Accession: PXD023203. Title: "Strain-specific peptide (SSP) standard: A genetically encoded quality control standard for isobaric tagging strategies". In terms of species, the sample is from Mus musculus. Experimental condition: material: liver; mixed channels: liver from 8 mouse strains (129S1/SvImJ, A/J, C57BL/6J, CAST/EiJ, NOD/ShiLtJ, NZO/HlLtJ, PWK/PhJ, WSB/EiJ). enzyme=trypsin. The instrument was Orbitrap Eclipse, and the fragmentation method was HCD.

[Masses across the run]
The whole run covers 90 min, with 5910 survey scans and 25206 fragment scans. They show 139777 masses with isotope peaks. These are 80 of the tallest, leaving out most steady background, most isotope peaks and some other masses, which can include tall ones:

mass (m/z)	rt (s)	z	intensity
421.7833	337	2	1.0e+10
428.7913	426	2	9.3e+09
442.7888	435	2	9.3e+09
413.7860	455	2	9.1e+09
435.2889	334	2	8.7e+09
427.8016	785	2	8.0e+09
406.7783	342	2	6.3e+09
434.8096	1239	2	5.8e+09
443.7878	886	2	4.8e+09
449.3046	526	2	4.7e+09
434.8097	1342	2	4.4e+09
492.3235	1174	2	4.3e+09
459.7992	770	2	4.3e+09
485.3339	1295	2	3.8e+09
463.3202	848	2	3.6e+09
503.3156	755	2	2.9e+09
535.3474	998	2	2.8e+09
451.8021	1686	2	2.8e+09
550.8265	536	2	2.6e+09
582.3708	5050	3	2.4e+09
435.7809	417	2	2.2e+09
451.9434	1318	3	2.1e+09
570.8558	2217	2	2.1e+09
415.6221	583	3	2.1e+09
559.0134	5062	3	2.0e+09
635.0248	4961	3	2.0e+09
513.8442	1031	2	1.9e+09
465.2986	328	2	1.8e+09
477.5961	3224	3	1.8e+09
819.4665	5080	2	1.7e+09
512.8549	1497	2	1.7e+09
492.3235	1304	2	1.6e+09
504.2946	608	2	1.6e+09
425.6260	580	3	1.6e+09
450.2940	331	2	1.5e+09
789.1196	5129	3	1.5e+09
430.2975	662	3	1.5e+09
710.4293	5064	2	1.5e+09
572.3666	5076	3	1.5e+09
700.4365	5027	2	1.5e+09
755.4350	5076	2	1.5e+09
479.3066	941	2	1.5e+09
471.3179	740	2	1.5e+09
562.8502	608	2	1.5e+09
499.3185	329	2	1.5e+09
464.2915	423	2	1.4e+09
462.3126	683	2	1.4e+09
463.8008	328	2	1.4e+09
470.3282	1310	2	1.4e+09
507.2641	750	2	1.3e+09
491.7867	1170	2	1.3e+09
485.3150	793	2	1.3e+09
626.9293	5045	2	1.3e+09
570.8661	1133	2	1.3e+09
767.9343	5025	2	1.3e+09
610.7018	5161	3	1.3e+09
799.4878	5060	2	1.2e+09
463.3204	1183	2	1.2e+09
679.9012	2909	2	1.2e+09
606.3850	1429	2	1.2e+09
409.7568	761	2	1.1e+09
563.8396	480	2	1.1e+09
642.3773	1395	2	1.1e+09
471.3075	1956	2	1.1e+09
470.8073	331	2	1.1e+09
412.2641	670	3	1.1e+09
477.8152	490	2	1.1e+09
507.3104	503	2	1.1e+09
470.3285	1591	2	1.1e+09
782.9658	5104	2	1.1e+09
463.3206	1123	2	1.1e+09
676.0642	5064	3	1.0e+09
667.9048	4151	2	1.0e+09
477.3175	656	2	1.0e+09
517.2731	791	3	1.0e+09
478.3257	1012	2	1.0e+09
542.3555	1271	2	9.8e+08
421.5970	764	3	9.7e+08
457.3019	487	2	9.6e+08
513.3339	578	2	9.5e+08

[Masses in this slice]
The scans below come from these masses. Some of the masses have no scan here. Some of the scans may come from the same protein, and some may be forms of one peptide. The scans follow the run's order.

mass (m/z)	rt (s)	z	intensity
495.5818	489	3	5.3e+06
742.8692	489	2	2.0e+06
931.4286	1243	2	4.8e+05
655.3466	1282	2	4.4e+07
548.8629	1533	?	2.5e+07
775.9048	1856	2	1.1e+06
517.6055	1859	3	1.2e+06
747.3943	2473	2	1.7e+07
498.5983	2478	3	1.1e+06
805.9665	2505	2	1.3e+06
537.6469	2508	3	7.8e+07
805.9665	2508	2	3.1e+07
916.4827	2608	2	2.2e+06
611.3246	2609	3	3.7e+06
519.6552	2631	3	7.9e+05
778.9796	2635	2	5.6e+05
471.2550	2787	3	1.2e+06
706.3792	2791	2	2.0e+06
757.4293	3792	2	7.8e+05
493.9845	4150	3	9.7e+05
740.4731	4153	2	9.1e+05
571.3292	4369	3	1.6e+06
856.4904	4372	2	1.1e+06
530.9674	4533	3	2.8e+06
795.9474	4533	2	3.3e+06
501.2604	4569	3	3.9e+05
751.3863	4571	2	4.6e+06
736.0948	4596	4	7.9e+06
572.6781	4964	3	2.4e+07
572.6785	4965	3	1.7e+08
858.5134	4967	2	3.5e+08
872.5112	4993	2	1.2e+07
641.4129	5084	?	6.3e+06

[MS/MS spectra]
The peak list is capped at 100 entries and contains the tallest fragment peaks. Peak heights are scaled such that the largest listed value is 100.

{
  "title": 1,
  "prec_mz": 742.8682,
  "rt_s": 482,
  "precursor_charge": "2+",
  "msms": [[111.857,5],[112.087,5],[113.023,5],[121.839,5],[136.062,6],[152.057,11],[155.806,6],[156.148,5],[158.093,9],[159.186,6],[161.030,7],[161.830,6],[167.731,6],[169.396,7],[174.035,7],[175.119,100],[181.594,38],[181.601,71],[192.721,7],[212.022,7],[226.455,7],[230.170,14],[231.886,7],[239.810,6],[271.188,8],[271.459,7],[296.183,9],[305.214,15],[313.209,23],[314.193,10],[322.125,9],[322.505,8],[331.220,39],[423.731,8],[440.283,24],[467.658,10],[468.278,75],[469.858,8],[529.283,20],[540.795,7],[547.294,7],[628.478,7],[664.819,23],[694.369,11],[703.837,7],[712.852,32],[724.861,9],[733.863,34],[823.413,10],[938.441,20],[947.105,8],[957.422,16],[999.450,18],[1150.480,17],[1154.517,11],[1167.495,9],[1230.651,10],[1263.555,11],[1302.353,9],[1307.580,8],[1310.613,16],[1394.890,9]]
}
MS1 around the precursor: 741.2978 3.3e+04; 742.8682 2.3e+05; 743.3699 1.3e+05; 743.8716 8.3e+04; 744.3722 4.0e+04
Fragment ions: 175.119 (y1 +R), 331.220 (y2 +R), 547.294 (y4 +TD), 468.278 (b1 +[TMTpro]-Y), 694.369 (b3 +PE), 823.413 (b4 +E), 938.441 (b5 +D), 1154.517 (b7 +TD), 1310.613 (b8 +R), 158.093 (y1-NH3), 313.209 (y2-H2O), 314.193 (y2-NH3), 529.283 (y4-H2O), 999.450 (y8-H2O), 440.283 (a1), 733.863 (parent-H2O 2+), 112.087 (imm(R-NH3)), 305.214 (cleaved tag)
Leading candidate: [TMTpro]-YPEEDTDRR
Chance of being right: 0.99
Alternatives: none found
Source protein: Ketohexokinase (Khk, P97328)

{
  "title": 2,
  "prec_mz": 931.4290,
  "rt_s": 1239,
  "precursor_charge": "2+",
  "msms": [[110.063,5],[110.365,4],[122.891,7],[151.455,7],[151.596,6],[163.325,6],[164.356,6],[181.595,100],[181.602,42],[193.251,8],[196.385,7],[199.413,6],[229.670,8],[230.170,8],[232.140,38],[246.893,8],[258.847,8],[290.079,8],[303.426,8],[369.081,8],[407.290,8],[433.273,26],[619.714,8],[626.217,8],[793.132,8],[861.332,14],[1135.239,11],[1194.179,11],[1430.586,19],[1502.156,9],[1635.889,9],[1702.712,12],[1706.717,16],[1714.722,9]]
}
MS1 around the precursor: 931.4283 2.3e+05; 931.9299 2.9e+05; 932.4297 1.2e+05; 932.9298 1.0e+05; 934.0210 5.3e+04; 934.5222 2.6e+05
Fragment ions: nothing assigned
Leading candidate: none found

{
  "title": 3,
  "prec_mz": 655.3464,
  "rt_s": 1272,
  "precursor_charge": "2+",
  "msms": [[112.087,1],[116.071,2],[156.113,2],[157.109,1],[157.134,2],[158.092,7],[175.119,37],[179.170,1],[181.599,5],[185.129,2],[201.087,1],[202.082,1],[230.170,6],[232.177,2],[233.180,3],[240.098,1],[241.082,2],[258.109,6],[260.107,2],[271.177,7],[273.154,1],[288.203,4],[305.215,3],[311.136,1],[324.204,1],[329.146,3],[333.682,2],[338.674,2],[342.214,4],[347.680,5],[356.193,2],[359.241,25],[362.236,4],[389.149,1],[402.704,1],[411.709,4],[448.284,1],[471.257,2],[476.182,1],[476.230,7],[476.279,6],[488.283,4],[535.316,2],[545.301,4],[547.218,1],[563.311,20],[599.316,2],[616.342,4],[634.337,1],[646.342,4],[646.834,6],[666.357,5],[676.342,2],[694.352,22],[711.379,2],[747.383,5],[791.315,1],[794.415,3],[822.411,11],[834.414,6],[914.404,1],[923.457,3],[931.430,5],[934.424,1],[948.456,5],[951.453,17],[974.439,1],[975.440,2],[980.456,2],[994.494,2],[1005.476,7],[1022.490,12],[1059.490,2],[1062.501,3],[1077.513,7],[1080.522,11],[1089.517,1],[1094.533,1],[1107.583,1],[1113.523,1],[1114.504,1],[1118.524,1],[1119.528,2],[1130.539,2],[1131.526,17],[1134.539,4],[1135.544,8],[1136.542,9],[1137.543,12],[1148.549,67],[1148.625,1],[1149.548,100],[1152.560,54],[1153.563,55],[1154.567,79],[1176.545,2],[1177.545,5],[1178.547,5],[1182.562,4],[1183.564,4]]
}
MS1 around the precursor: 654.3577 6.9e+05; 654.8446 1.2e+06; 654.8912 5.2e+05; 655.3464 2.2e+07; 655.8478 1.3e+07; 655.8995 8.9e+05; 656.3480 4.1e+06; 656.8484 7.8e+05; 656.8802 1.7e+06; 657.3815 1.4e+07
Fragment ions: 175.119 (y1 +R), 288.203 (y2 +L), 359.241 (y3 +A), 488.283 (y4 +E), 616.342 (y5 +Q), 747.383 (y6 +M), 834.414 (y7 +S), 948.456 (y8 +N), 362.236 (b1 +[TMTpro]-G), 476.279 (b2 +N), 563.311 (b3 +S), 694.352 (b4 +M), 822.411 (b5 +Q), 951.453 (b6 +E), 1022.490 (b7 +A), 157.109 (y1-H2O), 158.092 (y1-NH3), 271.177 (y2-NH3), 342.214 (y3-NH3), 471.257 (y4-NH3), 599.316 (y5-NH3), 931.430 (y8-NH3), 545.301 (b3-H2O), 676.342 (b4-H2O), 934.424 (b6-NH3), 448.284 (a2), 535.316 (a3), 666.357 (a4), 794.415 (a5), 923.457 (a6), 994.494 (a7), 646.342 (parent-H2O 2+), 646.834 (parent-NH3 2+), 311.136 (int(QEA-H2O)), 329.146 (int(QEA)), 389.149 (int(MQE)), 476.182 (int(SMQE)), 112.087 (imm(R-NH3)), 305.215 (cleaved tag)
Leading candidate: [TMTpro]-GNSMQEALR
Chance of being right: 0.99
Alternatives: none found
Source protein: Ketohexokinase (Khk, P97328)

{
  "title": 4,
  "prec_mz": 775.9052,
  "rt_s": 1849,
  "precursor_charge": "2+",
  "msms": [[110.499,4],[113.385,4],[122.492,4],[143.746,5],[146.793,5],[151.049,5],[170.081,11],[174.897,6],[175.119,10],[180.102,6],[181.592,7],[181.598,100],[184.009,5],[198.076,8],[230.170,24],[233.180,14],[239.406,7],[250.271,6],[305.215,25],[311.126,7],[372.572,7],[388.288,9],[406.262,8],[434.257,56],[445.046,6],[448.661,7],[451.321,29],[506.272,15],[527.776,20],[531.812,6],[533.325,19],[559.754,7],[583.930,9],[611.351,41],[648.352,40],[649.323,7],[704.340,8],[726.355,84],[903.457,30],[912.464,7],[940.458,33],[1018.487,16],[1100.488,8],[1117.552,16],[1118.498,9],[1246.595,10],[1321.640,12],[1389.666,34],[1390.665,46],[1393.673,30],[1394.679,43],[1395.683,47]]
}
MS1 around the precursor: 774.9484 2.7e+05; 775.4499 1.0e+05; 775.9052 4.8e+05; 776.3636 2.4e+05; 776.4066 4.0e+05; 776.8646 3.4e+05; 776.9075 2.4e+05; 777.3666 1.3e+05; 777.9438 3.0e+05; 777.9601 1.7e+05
Fragment ions: 451.321 (y1 +K[TMTpro]), 611.351 (y2 +C[Carbamidomethyl]), 903.457 (y4 +EY), 1018.487 (y5 +D), 1117.552 (y6 +V), 434.257 (b1 +[TMTpro]-E), 533.325 (b2 +V), 648.352 (b3 +D), 940.458 (b5 +EY), 1100.488 (b6 +C[Carbamidomethyl]), 406.262 (a1), 912.464 (a5), 305.215 (cleaved tag)
Leading candidate: [TMTpro]-EVDEYC[Carbamidomethyl]K[TMTpro]
Chance of being right: 0.99
Alternatives: none found
Source protein: Sorbitol dehydrogenase (Sord, Q64442)

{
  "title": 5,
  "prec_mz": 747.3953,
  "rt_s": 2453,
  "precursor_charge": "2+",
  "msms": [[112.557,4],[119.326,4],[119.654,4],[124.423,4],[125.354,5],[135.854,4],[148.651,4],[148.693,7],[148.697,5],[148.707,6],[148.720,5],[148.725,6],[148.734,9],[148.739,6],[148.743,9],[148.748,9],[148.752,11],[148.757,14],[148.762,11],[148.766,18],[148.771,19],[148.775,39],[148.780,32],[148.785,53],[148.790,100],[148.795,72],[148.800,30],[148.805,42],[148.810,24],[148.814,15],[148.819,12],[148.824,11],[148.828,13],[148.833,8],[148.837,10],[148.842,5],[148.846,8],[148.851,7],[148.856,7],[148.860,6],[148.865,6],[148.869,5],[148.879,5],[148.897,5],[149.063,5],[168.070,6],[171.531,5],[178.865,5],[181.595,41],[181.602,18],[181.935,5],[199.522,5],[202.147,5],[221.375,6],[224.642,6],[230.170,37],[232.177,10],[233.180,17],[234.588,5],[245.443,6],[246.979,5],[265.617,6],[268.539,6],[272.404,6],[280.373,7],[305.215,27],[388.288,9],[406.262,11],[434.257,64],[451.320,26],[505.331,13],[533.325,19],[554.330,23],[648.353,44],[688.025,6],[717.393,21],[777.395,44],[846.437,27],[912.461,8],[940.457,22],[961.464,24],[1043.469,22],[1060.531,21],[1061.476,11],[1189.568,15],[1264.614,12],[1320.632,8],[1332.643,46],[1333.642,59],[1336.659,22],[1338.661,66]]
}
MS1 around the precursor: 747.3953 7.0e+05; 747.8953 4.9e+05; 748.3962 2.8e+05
Against scan 4, the neutral mass is about 57.02 Da lighter. Recurring here: that scan's b1, b2, b3, b5 and y1. Shifted by that mass: that scan's b6 to 1043.469, y2 to 554.330, y4 to 846.437, y5 to 961.464, y6 to 1060.531.
Fragment ions: 451.320 (y1 +K[TMTpro]), 554.330 (y2 +C), 717.393 (y3 +Y), 846.437 (y4 +E), 961.464 (y5 +D), 1060.531 (y6 +V), 434.257 (b1 +[TMTpro]-E), 533.325 (b2 +V), 648.353 (b3 +D), 777.395 (b4 +E), 940.457 (b5 +Y), 1043.469 (b6 +C), 406.262 (a1), 505.331 (a2), 912.461 (a5), 305.215 (cleaved tag)
Leading candidate: [TMTpro]-EVDEYCK[TMTpro]
Chance of being right: 0.99
Alternatives: none found
Source protein: Sorbitol dehydrogenase (Sord, Q64442)

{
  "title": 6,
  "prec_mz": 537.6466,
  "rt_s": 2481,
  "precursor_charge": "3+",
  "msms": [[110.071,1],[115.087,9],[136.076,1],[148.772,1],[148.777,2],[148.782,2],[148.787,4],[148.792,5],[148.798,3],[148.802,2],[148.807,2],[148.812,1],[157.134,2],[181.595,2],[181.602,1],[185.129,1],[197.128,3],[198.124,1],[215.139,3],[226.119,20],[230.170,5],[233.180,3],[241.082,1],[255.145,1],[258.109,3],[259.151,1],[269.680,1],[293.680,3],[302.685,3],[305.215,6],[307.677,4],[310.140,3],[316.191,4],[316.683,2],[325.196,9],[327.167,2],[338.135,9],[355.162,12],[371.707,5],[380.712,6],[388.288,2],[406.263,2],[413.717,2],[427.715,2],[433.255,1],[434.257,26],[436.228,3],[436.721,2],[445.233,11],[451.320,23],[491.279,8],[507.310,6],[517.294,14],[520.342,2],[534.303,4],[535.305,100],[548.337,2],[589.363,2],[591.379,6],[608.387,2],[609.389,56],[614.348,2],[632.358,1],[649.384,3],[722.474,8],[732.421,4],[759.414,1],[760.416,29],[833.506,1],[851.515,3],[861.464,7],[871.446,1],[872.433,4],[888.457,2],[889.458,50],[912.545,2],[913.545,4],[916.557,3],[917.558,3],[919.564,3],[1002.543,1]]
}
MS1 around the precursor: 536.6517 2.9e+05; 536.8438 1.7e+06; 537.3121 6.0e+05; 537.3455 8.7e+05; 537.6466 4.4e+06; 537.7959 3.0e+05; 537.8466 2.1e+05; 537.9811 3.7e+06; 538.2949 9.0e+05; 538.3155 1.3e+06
Fragment ions: 451.320 (y1 +K[TMTpro]), 269.680 (y2 2+ +S), 609.389 (y3 +A), 722.474 (y4 +I), 851.515 (y5 +E), 434.257 (b1 +[TMTpro]-E), 535.305 (b2 +T), 632.358 (b3 +P), 760.416 (b4 +Q), 889.458 (b5 +E), 1002.543 (b6 +I), 520.342 (y2-H2O), 591.379 (y3-H2O), 833.506 (y5-H2O), 517.294 (b2-H2O), 614.348 (b3-H2O), 871.446 (b5-H2O), 872.433 (b5-NH3), 406.263 (a1), 507.310 (a2), 732.421 (a4), 861.464 (a5), 157.134 (int(IA-CO)), 185.129 (int(IA)), 198.124 (int(PQ-CO)), 226.119 (int(PQ)), 258.109 (int(QE)), 327.167 (int(TPQ)), 355.162 (int(PQE)), 305.215 (cleaved tag)
Leading candidate: [TMTpro]-ETPQEIASK[TMTpro]
Chance of being right: 0.99
Alternatives: none found
Source protein: Sorbitol dehydrogenase (Sord, Q64442)

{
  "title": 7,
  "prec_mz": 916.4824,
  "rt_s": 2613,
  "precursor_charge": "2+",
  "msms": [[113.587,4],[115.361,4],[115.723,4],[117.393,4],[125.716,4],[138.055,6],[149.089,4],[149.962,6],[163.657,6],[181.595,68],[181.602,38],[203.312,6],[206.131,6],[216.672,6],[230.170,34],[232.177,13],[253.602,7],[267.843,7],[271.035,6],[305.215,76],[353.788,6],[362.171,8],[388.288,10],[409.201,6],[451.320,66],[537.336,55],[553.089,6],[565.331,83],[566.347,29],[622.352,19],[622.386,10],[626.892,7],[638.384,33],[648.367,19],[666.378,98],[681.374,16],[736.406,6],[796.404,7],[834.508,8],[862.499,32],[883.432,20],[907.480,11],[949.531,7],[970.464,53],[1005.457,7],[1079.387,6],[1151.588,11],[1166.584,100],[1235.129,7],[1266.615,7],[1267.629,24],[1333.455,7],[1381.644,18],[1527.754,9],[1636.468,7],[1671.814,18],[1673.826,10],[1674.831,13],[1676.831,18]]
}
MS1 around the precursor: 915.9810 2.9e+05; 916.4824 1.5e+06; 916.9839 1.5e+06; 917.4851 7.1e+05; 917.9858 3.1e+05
Fragment ions: 451.320 (y1 +K[TMTpro]), 566.347 (y2 +D), 681.374 (y3 +D), 796.404 (y4 +D), 883.432 (y5 +S), 970.464 (y6 +S), 1166.584 (y8 +PV), 1267.629 (y9 +T), 565.331 (b2 +[TMTpro]-PY), 666.378 (b3 +T), 862.499 (b5 +PV), 949.531 (b6 +S), 1151.588 (b8 +SD), 1266.615 (b9 +D), 1381.644 (b10 +D), 648.367 (b3-H2O), 537.336 (a2), 638.384 (a3), 834.508 (a5), 907.480 (parent-H2O 2+), 362.171 (int(YTP)), 305.215 (cleaved tag)
Leading candidate: [TMTpro]-PYTPVSSDDDK[TMTpro]
Chance of being right: 0.99
Alternatives: none found
Source protein: NADH-cytochrome b5 reductase 3 (Cyb5r3, Q9DCN2)

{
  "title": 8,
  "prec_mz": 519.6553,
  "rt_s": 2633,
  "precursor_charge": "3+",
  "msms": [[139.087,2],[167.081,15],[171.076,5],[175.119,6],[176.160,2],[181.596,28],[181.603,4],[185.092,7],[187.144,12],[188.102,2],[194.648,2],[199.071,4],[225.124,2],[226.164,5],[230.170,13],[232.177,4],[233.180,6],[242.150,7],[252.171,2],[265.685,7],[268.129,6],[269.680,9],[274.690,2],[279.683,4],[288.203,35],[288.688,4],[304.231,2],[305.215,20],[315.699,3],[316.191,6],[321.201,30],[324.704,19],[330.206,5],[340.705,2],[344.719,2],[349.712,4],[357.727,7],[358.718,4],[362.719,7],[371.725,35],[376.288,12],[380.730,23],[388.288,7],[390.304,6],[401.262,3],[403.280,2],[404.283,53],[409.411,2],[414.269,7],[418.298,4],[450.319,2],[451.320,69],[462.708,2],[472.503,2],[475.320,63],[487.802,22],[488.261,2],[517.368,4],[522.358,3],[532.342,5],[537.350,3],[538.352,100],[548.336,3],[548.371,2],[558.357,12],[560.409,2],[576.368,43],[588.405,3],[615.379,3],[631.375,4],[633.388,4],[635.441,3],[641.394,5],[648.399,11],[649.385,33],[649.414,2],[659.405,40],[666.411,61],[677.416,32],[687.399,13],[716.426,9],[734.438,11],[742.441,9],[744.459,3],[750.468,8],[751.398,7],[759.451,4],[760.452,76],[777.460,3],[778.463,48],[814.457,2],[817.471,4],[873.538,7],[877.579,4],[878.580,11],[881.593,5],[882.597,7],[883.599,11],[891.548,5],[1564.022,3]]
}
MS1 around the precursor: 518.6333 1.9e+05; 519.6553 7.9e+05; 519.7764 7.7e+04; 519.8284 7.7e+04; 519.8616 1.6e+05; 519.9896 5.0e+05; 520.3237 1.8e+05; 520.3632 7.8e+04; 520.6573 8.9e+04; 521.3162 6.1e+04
Fragment ions: 451.320 (y1 +K[TMTpro]), 226.164 (y1 2+), 538.352 (y2 +S), 269.680 (y2 2+), 666.411 (y3 +Q), 404.283 (b1 +[TMTpro]-V), 475.320 (b2 +A), 576.368 (b3 +T), 677.416 (b4 +T), 778.463 (b5 +T), 891.548 (b6 +I), 648.399 (y3-H2O), 649.385 (y3-NH3), 324.704 (y3-H2O 2+), 558.357 (b3-H2O), 659.405 (b4-H2O), 760.452 (b5-H2O), 873.538 (b6-H2O), 376.288 (a1), 548.371 (a3), 649.414 (a4), 750.468 (a5), 242.150 (int(IQ)), 316.191 (int(TTI)), 305.215 (cleaved tag)
Leading candidate: [TMTpro]-VATTTIQSK[TMTpro]
Chance of being right: 0.99
Alternatives: none found
Source protein: Inter-alpha-trypsin inhibitor heavy chain H2 (Itih2, Q61703)

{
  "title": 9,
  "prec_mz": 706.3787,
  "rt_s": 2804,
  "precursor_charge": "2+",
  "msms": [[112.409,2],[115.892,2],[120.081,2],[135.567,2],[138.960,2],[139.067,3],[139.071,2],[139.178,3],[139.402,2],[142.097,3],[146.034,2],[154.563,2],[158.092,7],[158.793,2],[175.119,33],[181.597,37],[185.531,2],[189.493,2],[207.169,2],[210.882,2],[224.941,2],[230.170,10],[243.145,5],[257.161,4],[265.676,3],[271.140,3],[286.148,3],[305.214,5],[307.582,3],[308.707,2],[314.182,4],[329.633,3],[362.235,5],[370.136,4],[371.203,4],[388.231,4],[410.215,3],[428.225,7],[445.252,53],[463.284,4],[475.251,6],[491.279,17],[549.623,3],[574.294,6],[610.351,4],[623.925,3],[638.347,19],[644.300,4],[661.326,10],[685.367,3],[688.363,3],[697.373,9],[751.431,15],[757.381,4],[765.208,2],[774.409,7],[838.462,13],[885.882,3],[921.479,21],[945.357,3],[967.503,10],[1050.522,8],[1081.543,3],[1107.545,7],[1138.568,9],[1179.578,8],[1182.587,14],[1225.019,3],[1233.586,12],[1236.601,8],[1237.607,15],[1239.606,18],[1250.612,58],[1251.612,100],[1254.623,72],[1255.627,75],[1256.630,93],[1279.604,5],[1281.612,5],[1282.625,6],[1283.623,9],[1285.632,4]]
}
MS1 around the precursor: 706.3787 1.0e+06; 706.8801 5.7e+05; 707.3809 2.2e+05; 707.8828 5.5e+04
Fragment ions: 175.119 (y1 +R), 388.231 (y4 +GGV), 445.252 (y5 +G), 574.294 (y6 +E), 661.326 (y7 +S), 774.409 (y8 +L), 921.479 (y9 +F), 1050.522 (y10 +E), 362.235 (b1 +[TMTpro]-G), 491.279 (b2 +E), 638.347 (b3 +F), 751.431 (b4 +L), 838.462 (b5 +S), 967.503 (b6 +E), 1081.543 (b8 +GG), 1138.568 (b9 +G), 158.092 (y1-NH3), 257.161 (y2-NH3), 314.182 (y3-NH3), 371.203 (y4-NH3), 428.225 (y5-NH3), 644.300 (y7-NH3), 757.381 (y8-NH3), 463.284 (a2), 610.351 (a3), 697.373 (parent-H2O 2+), 271.140 (int(GGGV)), 120.081 (imm(F)), 305.214 (cleaved tag)
Leading candidate: [TMTpro]-GEFLSEGGGVR
Chance of being right: 0.99
Alternatives: none found
Source protein: Fibrinogen alpha chain (Fga, E9PV24)

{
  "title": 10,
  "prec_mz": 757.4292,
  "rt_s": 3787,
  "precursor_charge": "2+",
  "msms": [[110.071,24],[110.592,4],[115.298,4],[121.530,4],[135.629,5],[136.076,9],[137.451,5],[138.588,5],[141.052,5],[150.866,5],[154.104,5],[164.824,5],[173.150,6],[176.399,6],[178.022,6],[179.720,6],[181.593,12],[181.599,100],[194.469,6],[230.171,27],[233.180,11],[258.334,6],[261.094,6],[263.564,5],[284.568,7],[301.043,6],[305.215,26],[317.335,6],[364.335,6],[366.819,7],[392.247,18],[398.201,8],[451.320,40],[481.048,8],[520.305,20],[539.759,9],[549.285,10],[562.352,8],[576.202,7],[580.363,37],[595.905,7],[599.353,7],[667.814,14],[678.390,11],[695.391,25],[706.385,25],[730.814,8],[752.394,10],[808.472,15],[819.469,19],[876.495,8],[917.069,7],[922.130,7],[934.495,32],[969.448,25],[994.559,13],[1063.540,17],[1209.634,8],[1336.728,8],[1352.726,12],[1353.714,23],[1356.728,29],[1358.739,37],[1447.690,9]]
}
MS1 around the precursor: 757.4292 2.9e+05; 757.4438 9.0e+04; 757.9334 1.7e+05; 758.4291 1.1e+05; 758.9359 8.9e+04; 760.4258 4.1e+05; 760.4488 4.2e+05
Fragment ions: 451.320 (y1 +K[TMTpro]), 580.363 (y2 +E), 695.391 (y3 +S[Formyl]), 808.472 (y4 +L), 994.559 (y5 +W), 392.247 (b1 +[TMTpro]-S), 520.305 (b2 +Q), 706.385 (b3 +W), 819.469 (b4 +L), 934.495 (b5 +S[Formyl]), 1063.540 (b6 +E), 562.352 (y2-H2O), 678.390 (a3), 305.215 (cleaved tag)
Leading candidate: [TMTpro]-SQWLS[Formyl]EK[TMTpro]
Chance of being right: 0.90
Alternatives: none found
Source protein: Glutathione S-transferase Mu 3 (Gstm3, P19639) (or a close relative)

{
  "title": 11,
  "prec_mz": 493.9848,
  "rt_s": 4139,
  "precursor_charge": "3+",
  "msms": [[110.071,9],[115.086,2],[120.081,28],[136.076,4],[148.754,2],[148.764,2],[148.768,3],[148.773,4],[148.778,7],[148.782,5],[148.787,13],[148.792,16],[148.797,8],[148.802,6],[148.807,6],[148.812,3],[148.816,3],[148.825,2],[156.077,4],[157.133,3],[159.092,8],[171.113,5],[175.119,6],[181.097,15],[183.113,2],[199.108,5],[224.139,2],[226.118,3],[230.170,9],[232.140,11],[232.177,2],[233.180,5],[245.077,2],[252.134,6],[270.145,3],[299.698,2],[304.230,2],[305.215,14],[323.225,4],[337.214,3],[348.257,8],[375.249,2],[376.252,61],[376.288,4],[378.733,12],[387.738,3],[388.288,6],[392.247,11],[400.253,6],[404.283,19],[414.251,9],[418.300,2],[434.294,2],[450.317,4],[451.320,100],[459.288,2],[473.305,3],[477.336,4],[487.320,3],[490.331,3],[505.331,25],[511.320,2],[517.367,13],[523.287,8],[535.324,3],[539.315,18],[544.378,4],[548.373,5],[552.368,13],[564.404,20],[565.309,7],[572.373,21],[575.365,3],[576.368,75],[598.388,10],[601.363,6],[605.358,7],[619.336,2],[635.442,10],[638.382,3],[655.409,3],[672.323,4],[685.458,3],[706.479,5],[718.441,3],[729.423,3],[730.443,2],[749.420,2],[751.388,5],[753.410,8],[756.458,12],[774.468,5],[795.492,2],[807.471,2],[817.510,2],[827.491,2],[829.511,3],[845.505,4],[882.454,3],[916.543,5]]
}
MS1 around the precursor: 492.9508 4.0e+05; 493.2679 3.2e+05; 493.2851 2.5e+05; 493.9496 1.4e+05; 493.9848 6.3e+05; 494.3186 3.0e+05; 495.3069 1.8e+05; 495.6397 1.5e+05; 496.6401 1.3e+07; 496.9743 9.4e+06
Fragment ions: 451.320 (y1 +K[TMTpro]), 564.404 (y2 +I), 635.442 (y3 +A), 706.479 (y4 +A), 392.247 (b1 +[TMTpro]-S), 505.331 (b2 +L), 576.368 (b3 +A), 774.468 (b5 +PT), 845.505 (b6 +A), 916.543 (b7 +A), 434.294 (y1-NH3), 487.320 (b2-H2O), 655.409 (b4-H2O), 756.458 (b5-H2O), 827.491 (b6-H2O), 477.336 (a2), 548.373 (a3), 817.510 (a6), 252.134 (int(APT-H2O)), 270.145 (int(APT)), 305.215 (cleaved tag)
Leading candidate: [TMTpro]-SLAPTAAIK[TMTpro]
Chance of being right: 0.99
Alternatives: none found
Source protein: Inter-alpha-trypsin inhibitor heavy chain H2 (Itih2, Q61703)

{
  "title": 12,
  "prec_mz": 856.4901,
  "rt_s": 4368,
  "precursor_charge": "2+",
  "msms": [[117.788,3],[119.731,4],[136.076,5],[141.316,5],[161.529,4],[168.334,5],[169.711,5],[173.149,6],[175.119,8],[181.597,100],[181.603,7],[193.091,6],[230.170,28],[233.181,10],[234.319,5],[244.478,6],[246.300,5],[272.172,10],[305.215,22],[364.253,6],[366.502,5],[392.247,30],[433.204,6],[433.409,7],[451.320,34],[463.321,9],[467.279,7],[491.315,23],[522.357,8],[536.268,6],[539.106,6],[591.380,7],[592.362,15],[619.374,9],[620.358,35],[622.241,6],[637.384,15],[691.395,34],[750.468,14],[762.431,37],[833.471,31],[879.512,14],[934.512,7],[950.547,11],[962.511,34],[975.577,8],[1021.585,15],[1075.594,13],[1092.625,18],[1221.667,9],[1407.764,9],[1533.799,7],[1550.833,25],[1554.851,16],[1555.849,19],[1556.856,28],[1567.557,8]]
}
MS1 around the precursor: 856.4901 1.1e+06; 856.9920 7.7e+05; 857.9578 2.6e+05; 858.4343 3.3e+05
Fragment ions: 451.320 (y1 +K[TMTpro]), 522.357 (y2 +A), 637.384 (y3 +S[Formyl]), 750.468 (y4 +L), 879.512 (y5 +E), 950.547 (y6 +A), 1021.585 (y7 +A), 1092.625 (y8 +A), 1221.667 (y9 +E), 392.247 (b1 +[TMTpro]-S), 491.315 (b2 +V), 620.358 (b3 +E), 691.395 (b4 +A), 762.431 (b5 +A), 833.471 (b6 +A), 962.511 (b7 +E), 1075.594 (b8 +L), 619.374 (y3-H2O), 364.253 (a1), 463.321 (a2), 592.362 (a3), 934.512 (a7), 305.215 (cleaved tag)
Leading candidate: [TMTpro]-SVEAAAELS[Formyl]AK[TMTpro]
Chance of being right: 0.90
Alternatives: none found
Source protein: Ptms protein (Ptms, Q66JR8)

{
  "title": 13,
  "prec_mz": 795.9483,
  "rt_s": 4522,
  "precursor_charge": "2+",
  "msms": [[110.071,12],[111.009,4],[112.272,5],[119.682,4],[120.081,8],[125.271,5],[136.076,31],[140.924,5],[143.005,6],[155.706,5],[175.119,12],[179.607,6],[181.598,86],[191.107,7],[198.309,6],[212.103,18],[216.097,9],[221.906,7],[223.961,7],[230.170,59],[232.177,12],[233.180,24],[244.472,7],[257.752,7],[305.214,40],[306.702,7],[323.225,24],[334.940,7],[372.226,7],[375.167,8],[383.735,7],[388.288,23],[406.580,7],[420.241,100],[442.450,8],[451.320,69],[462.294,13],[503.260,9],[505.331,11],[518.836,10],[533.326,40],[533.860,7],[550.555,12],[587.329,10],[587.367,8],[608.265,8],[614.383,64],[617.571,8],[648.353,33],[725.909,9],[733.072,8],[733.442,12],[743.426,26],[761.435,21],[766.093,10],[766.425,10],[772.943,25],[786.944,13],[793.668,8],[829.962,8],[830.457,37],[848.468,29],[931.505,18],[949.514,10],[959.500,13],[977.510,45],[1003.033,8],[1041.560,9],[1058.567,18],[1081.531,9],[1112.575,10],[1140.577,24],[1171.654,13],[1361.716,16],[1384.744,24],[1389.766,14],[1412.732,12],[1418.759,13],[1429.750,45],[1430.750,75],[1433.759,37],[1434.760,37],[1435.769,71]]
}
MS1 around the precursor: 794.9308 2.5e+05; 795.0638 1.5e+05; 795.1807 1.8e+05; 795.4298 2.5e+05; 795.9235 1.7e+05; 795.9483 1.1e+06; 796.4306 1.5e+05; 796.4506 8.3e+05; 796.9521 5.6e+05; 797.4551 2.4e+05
Fragment ions: 451.320 (y1 +K[TMTpro]), 614.383 (y2 +Y), 743.426 (y3 +E), 830.457 (y4 +S), 1058.567 (y6 +S[Formyl]L), 1171.654 (y7 +I), 420.241 (b1 +[TMTpro]-D), 533.326 (b2 +I), 648.353 (b3 +S[Formyl]), 761.435 (b4 +L), 848.468 (b5 +S), 977.510 (b6 +E), 1140.577 (b7 +Y), 959.500 (b6-H2O), 505.331 (a2), 733.442 (a4), 949.514 (a6), 1112.575 (a7), 786.944 (parent-H2O 2+), 136.076 (imm(Y)), 305.214 (cleaved tag)
Leading candidate: [TMTpro]-DIS[Formyl]LSEYK[TMTpro]
Chance of being right: 0.90
Alternatives: none found
Source protein: Peroxiredoxin-1 (Prdx1, P35700)

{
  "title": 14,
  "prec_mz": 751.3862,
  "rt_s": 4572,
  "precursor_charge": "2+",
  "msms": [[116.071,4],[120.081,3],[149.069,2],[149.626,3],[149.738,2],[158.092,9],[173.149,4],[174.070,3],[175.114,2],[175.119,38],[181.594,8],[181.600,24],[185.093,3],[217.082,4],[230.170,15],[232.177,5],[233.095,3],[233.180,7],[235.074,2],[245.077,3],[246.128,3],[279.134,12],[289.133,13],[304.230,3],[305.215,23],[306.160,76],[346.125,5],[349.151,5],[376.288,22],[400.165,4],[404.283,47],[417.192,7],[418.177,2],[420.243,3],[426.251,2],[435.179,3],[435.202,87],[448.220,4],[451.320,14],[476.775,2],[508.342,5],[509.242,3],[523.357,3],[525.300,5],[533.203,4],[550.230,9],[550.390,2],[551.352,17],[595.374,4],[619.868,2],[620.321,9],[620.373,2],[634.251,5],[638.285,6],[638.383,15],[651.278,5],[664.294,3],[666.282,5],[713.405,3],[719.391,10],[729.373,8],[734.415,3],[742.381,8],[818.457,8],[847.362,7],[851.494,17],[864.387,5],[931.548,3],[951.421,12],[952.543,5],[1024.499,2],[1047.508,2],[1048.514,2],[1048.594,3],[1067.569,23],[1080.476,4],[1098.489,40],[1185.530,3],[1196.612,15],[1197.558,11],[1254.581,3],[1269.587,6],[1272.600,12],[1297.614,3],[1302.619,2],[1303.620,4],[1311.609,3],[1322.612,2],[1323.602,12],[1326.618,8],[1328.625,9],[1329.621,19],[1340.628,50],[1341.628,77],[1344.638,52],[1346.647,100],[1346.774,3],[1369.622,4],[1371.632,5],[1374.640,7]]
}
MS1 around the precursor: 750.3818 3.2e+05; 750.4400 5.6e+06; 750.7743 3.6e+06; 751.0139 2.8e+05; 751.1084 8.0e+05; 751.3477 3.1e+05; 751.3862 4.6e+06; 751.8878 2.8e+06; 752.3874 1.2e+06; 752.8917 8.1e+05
Fragment ions: 175.119 (y1 +R), 306.160 (y2 +M), 435.202 (y3 +E), 550.230 (y4 +D), 651.278 (y5 +T), 864.387 (y7 +NV), 951.421 (y8 +S), 1098.489 (y9 +F), 404.283 (b1 +[TMTpro]-V), 551.352 (b2 +F), 638.383 (b3 +S), 851.494 (b5 +NV), 952.543 (b6 +T), 1067.569 (b7 +D), 1196.612 (b8 +E), 158.092 (y1-NH3), 289.133 (y2-NH3), 417.192 (y3-H2O), 418.177 (y3-NH3), 533.203 (y4-NH3), 634.251 (y5-NH3), 847.362 (y7-NH3), 1080.476 (y9-H2O), 620.373 (b3-H2O), 734.415 (b4-H2O), 376.288 (a1), 523.357 (a2), 742.381 (parent-H2O 2+), 217.082 (int(TD)), 245.077 (int(DE)), 346.125 (int(TDE)), 349.151 (int(FSN)), 448.220 (int(FSNV)), 120.081 (imm(F)), 305.215 (cleaved tag)
Leading candidate: [TMTpro]-VFSNVTDEMR
Chance of being right: 0.99
Alternatives: none found
Source protein: Aldehyde dehydrogenase 1A1 (Aldh1a1, P24549) (or a close relative)

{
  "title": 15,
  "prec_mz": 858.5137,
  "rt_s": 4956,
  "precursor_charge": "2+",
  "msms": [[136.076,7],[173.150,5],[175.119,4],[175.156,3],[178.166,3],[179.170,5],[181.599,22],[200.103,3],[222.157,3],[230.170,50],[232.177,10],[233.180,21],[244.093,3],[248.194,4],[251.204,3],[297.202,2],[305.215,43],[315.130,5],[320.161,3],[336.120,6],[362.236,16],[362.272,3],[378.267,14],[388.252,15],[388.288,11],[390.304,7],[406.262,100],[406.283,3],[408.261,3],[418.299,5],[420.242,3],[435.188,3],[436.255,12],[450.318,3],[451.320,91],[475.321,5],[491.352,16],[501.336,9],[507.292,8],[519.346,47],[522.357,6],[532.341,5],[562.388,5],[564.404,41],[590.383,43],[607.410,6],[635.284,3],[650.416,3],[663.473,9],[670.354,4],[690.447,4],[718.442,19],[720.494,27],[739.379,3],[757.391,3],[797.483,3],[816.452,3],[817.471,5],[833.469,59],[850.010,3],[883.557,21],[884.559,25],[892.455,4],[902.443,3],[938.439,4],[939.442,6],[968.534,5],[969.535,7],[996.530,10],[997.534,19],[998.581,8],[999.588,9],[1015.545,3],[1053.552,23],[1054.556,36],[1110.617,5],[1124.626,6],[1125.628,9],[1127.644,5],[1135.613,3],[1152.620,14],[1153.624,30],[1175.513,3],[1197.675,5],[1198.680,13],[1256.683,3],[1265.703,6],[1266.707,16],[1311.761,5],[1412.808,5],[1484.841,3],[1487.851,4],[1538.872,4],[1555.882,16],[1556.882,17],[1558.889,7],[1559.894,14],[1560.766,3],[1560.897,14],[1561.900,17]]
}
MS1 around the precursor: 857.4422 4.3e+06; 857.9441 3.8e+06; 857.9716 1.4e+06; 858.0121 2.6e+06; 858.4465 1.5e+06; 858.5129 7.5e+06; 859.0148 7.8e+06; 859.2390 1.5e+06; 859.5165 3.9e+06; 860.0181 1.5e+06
Fragment ions: 451.320 (y1 +K[TMTpro]), 564.404 (y2 +L), 663.473 (y3 +V), 720.494 (y4 +G), 883.557 (y5 +Y), 998.581 (y6 +D), 1197.675 (y8 +AQ), 406.262 (b1 +[TMTpro]-T), 519.346 (b2 +I), 590.383 (b3 +A), 718.442 (b4 +Q), 833.469 (b5 +D), 996.530 (b6 +Y), 1053.552 (b7 +G), 1152.620 (b8 +V), 1265.703 (b9 +L), 501.336 (b2-H2O), 378.267 (a1), 491.352 (a2), 562.388 (a3), 690.447 (a4), 968.534 (a6), 1124.626 (a8), 200.103 (int(AQ)), 244.093 (int(QD)), 315.130 (int(AQD)), 320.161 (int(YGV)), 336.120 (int(DYG)), 435.188 (int(DYGV)), 136.076 (imm(Y)), 305.215 (cleaved tag), 999.588 (y6 M+1), 1125.628 (a8 M+1)
Leading candidate: [TMTpro]-TIAQDYGVLK[TMTpro]
Chance of being right: 0.99
Alternatives: none found
Source protein: Peroxiredoxin-1 (Prdx1, P35700)

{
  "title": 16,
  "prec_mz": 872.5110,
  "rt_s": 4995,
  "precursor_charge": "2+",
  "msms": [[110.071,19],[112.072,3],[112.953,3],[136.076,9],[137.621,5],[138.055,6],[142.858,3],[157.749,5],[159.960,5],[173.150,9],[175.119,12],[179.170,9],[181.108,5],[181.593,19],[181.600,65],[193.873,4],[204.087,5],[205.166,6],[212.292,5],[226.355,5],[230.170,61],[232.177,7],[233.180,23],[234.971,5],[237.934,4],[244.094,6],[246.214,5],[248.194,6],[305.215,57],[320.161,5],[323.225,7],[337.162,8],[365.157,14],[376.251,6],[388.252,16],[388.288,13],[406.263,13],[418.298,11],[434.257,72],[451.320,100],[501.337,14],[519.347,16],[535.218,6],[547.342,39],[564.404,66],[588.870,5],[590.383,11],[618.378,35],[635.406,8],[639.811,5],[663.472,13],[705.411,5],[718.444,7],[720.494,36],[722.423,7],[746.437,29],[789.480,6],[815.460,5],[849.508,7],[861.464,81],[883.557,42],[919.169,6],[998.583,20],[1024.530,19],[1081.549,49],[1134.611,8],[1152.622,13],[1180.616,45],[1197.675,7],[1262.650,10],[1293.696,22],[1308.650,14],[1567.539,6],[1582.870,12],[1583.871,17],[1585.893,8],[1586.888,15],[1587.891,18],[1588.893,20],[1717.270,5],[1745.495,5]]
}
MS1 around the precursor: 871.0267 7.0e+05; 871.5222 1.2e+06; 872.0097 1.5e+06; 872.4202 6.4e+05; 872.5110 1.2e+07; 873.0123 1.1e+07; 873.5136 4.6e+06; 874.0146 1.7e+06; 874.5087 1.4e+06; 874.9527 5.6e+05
Relative to scan 15, the neutral mass is about 27.99 Da heavier. The peaks in common include that scan's y1, y2, y3, y4, y5, y6 and y8. Moved by the same mass: that scan's b1 to 434.257, b2 to 547.342, b3 to 618.378, b4 to 746.437, b5 to 861.464.
Fragment ions: 451.320 (y1 +K[TMTpro]), 564.404 (y2 +L), 663.472 (y3 +V), 720.494 (y4 +G), 883.557 (y5 +Y), 998.583 (y6 +D), 1197.675 (y8 +AQ), 434.257 (b1 +[TMTpro]-T[Formyl]), 547.342 (b2 +I), 618.378 (b3 +A), 746.437 (b4 +Q), 861.464 (b5 +D), 1024.530 (b6 +Y), 1081.549 (b7 +G), 1180.616 (b8 +V), 1293.696 (b9 +L), 406.263 (a1), 519.347 (a2), 590.383 (a3), 718.444 (a4), 1152.622 (a8), 244.094 (int(QD)), 320.161 (int(YGV)), 136.076 (imm(Y)), 305.215 (cleaved tag)
Leading candidate: [TMTpro]-T[Formyl]IAQDYGVLK[TMTpro]
Chance of being right: 0.80
Alternatives: another sequence or form (0.20)
Source protein: Peroxiredoxin-1 (Prdx1, P35700), if the peptide is right

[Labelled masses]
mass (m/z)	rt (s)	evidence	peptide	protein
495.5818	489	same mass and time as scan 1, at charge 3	[TMTpro]-YPEEDTDRR	Khk
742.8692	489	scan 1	[TMTpro]-YPEEDTDRR	Khk
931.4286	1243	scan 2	not assigned	-
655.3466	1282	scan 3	[TMTpro]-GNSMQEALR	Khk
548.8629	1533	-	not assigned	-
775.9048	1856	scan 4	[TMTpro]-EVDEYC[Carbamidomethyl]K[TMTpro]	Sord
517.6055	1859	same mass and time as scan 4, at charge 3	[TMTpro]-EVDEYC[Carbamidomethyl]K[TMTpro]	Sord
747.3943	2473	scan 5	[TMTpro]-EVDEYCK[TMTpro]	Sord
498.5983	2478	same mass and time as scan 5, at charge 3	[TMTpro]-EVDEYCK[TMTpro]	Sord
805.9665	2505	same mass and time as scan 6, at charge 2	[TMTpro]-ETPQEIASK[TMTpro]	Sord
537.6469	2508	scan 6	[TMTpro]-ETPQEIASK[TMTpro]	Sord
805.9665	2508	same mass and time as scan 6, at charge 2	[TMTpro]-ETPQEIASK[TMTpro]	Sord
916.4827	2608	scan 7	[TMTpro]-PYTPVSSDDDK[TMTpro]	Cyb5r3
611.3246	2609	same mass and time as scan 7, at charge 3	[TMTpro]-PYTPVSSDDDK[TMTpro]	Cyb5r3
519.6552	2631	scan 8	[TMTpro]-VATTTIQSK[TMTpro]	Itih2
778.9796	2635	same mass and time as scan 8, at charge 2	[TMTpro]-VATTTIQSK[TMTpro]	Itih2
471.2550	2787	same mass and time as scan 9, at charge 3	[TMTpro]-GEFLSEGGGVR	Fga
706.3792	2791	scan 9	[TMTpro]-GEFLSEGGGVR	Fga
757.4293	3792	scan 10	[TMTpro]-SQWLS[Formyl]EK[TMTpro]	Gstm3 (or a close relative)
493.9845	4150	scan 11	[TMTpro]-SLAPTAAIK[TMTpro]	Itih2
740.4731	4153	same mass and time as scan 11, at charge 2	[TMTpro]-SLAPTAAIK[TMTpro]	Itih2
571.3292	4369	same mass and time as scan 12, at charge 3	[TMTpro]-SVEAAAELS[Formyl]AK[TMTpro]	Ptms
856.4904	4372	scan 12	[TMTpro]-SVEAAAELS[Formyl]AK[TMTpro]	Ptms
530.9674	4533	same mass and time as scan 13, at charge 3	[TMTpro]-DIS[Formyl]LSEYK[TMTpro]	Prdx1
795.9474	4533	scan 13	[TMTpro]-DIS[Formyl]LSEYK[TMTpro]	Prdx1
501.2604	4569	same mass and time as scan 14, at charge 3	[TMTpro]-VFSNVTDEMR	Aldh1a1 (or a close relative)
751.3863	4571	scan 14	[TMTpro]-VFSNVTDEMR	Aldh1a1 (or a close relative)
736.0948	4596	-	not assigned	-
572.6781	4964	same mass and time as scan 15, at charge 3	[TMTpro]-TIAQDYGVLK[TMTpro]	Prdx1
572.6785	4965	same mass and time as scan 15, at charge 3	[TMTpro]-TIAQDYGVLK[TMTpro]	Prdx1
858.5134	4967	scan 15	[TMTpro]-TIAQDYGVLK[TMTpro]	Prdx1
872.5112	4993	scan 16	[TMTpro]-T[Formyl]IAQDYGVLK[TMTpro] (uncertain)	Prdx1, if the peptide is right
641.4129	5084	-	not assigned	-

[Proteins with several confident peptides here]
- Scans 1 and 3: 2 peptides of Ketohexokinase (Khk, P97328). These scans cover residues 23-31 and 271-279 of its 298 residues.
- Scans 4, 5 and 6: 2 peptides of Sorbitol dehydrogenase (Sord, Q64442). These scans cover residues 101-107 and 227-235 of its 357 residues.
- Scans 8 and 11: 2 peptides of Inter-alpha-trypsin inhibitor heavy chain H2 (Itih2, Q61703). These scans cover residues 85-93 and 597-605 of its 946 residues.
- Scans 13 and 15: 2 peptides of Peroxiredoxin-1 (Prdx1, P35700). These scans cover residues 28-35 and 111-120 of its 199 residues. Scan 16 may belong here too.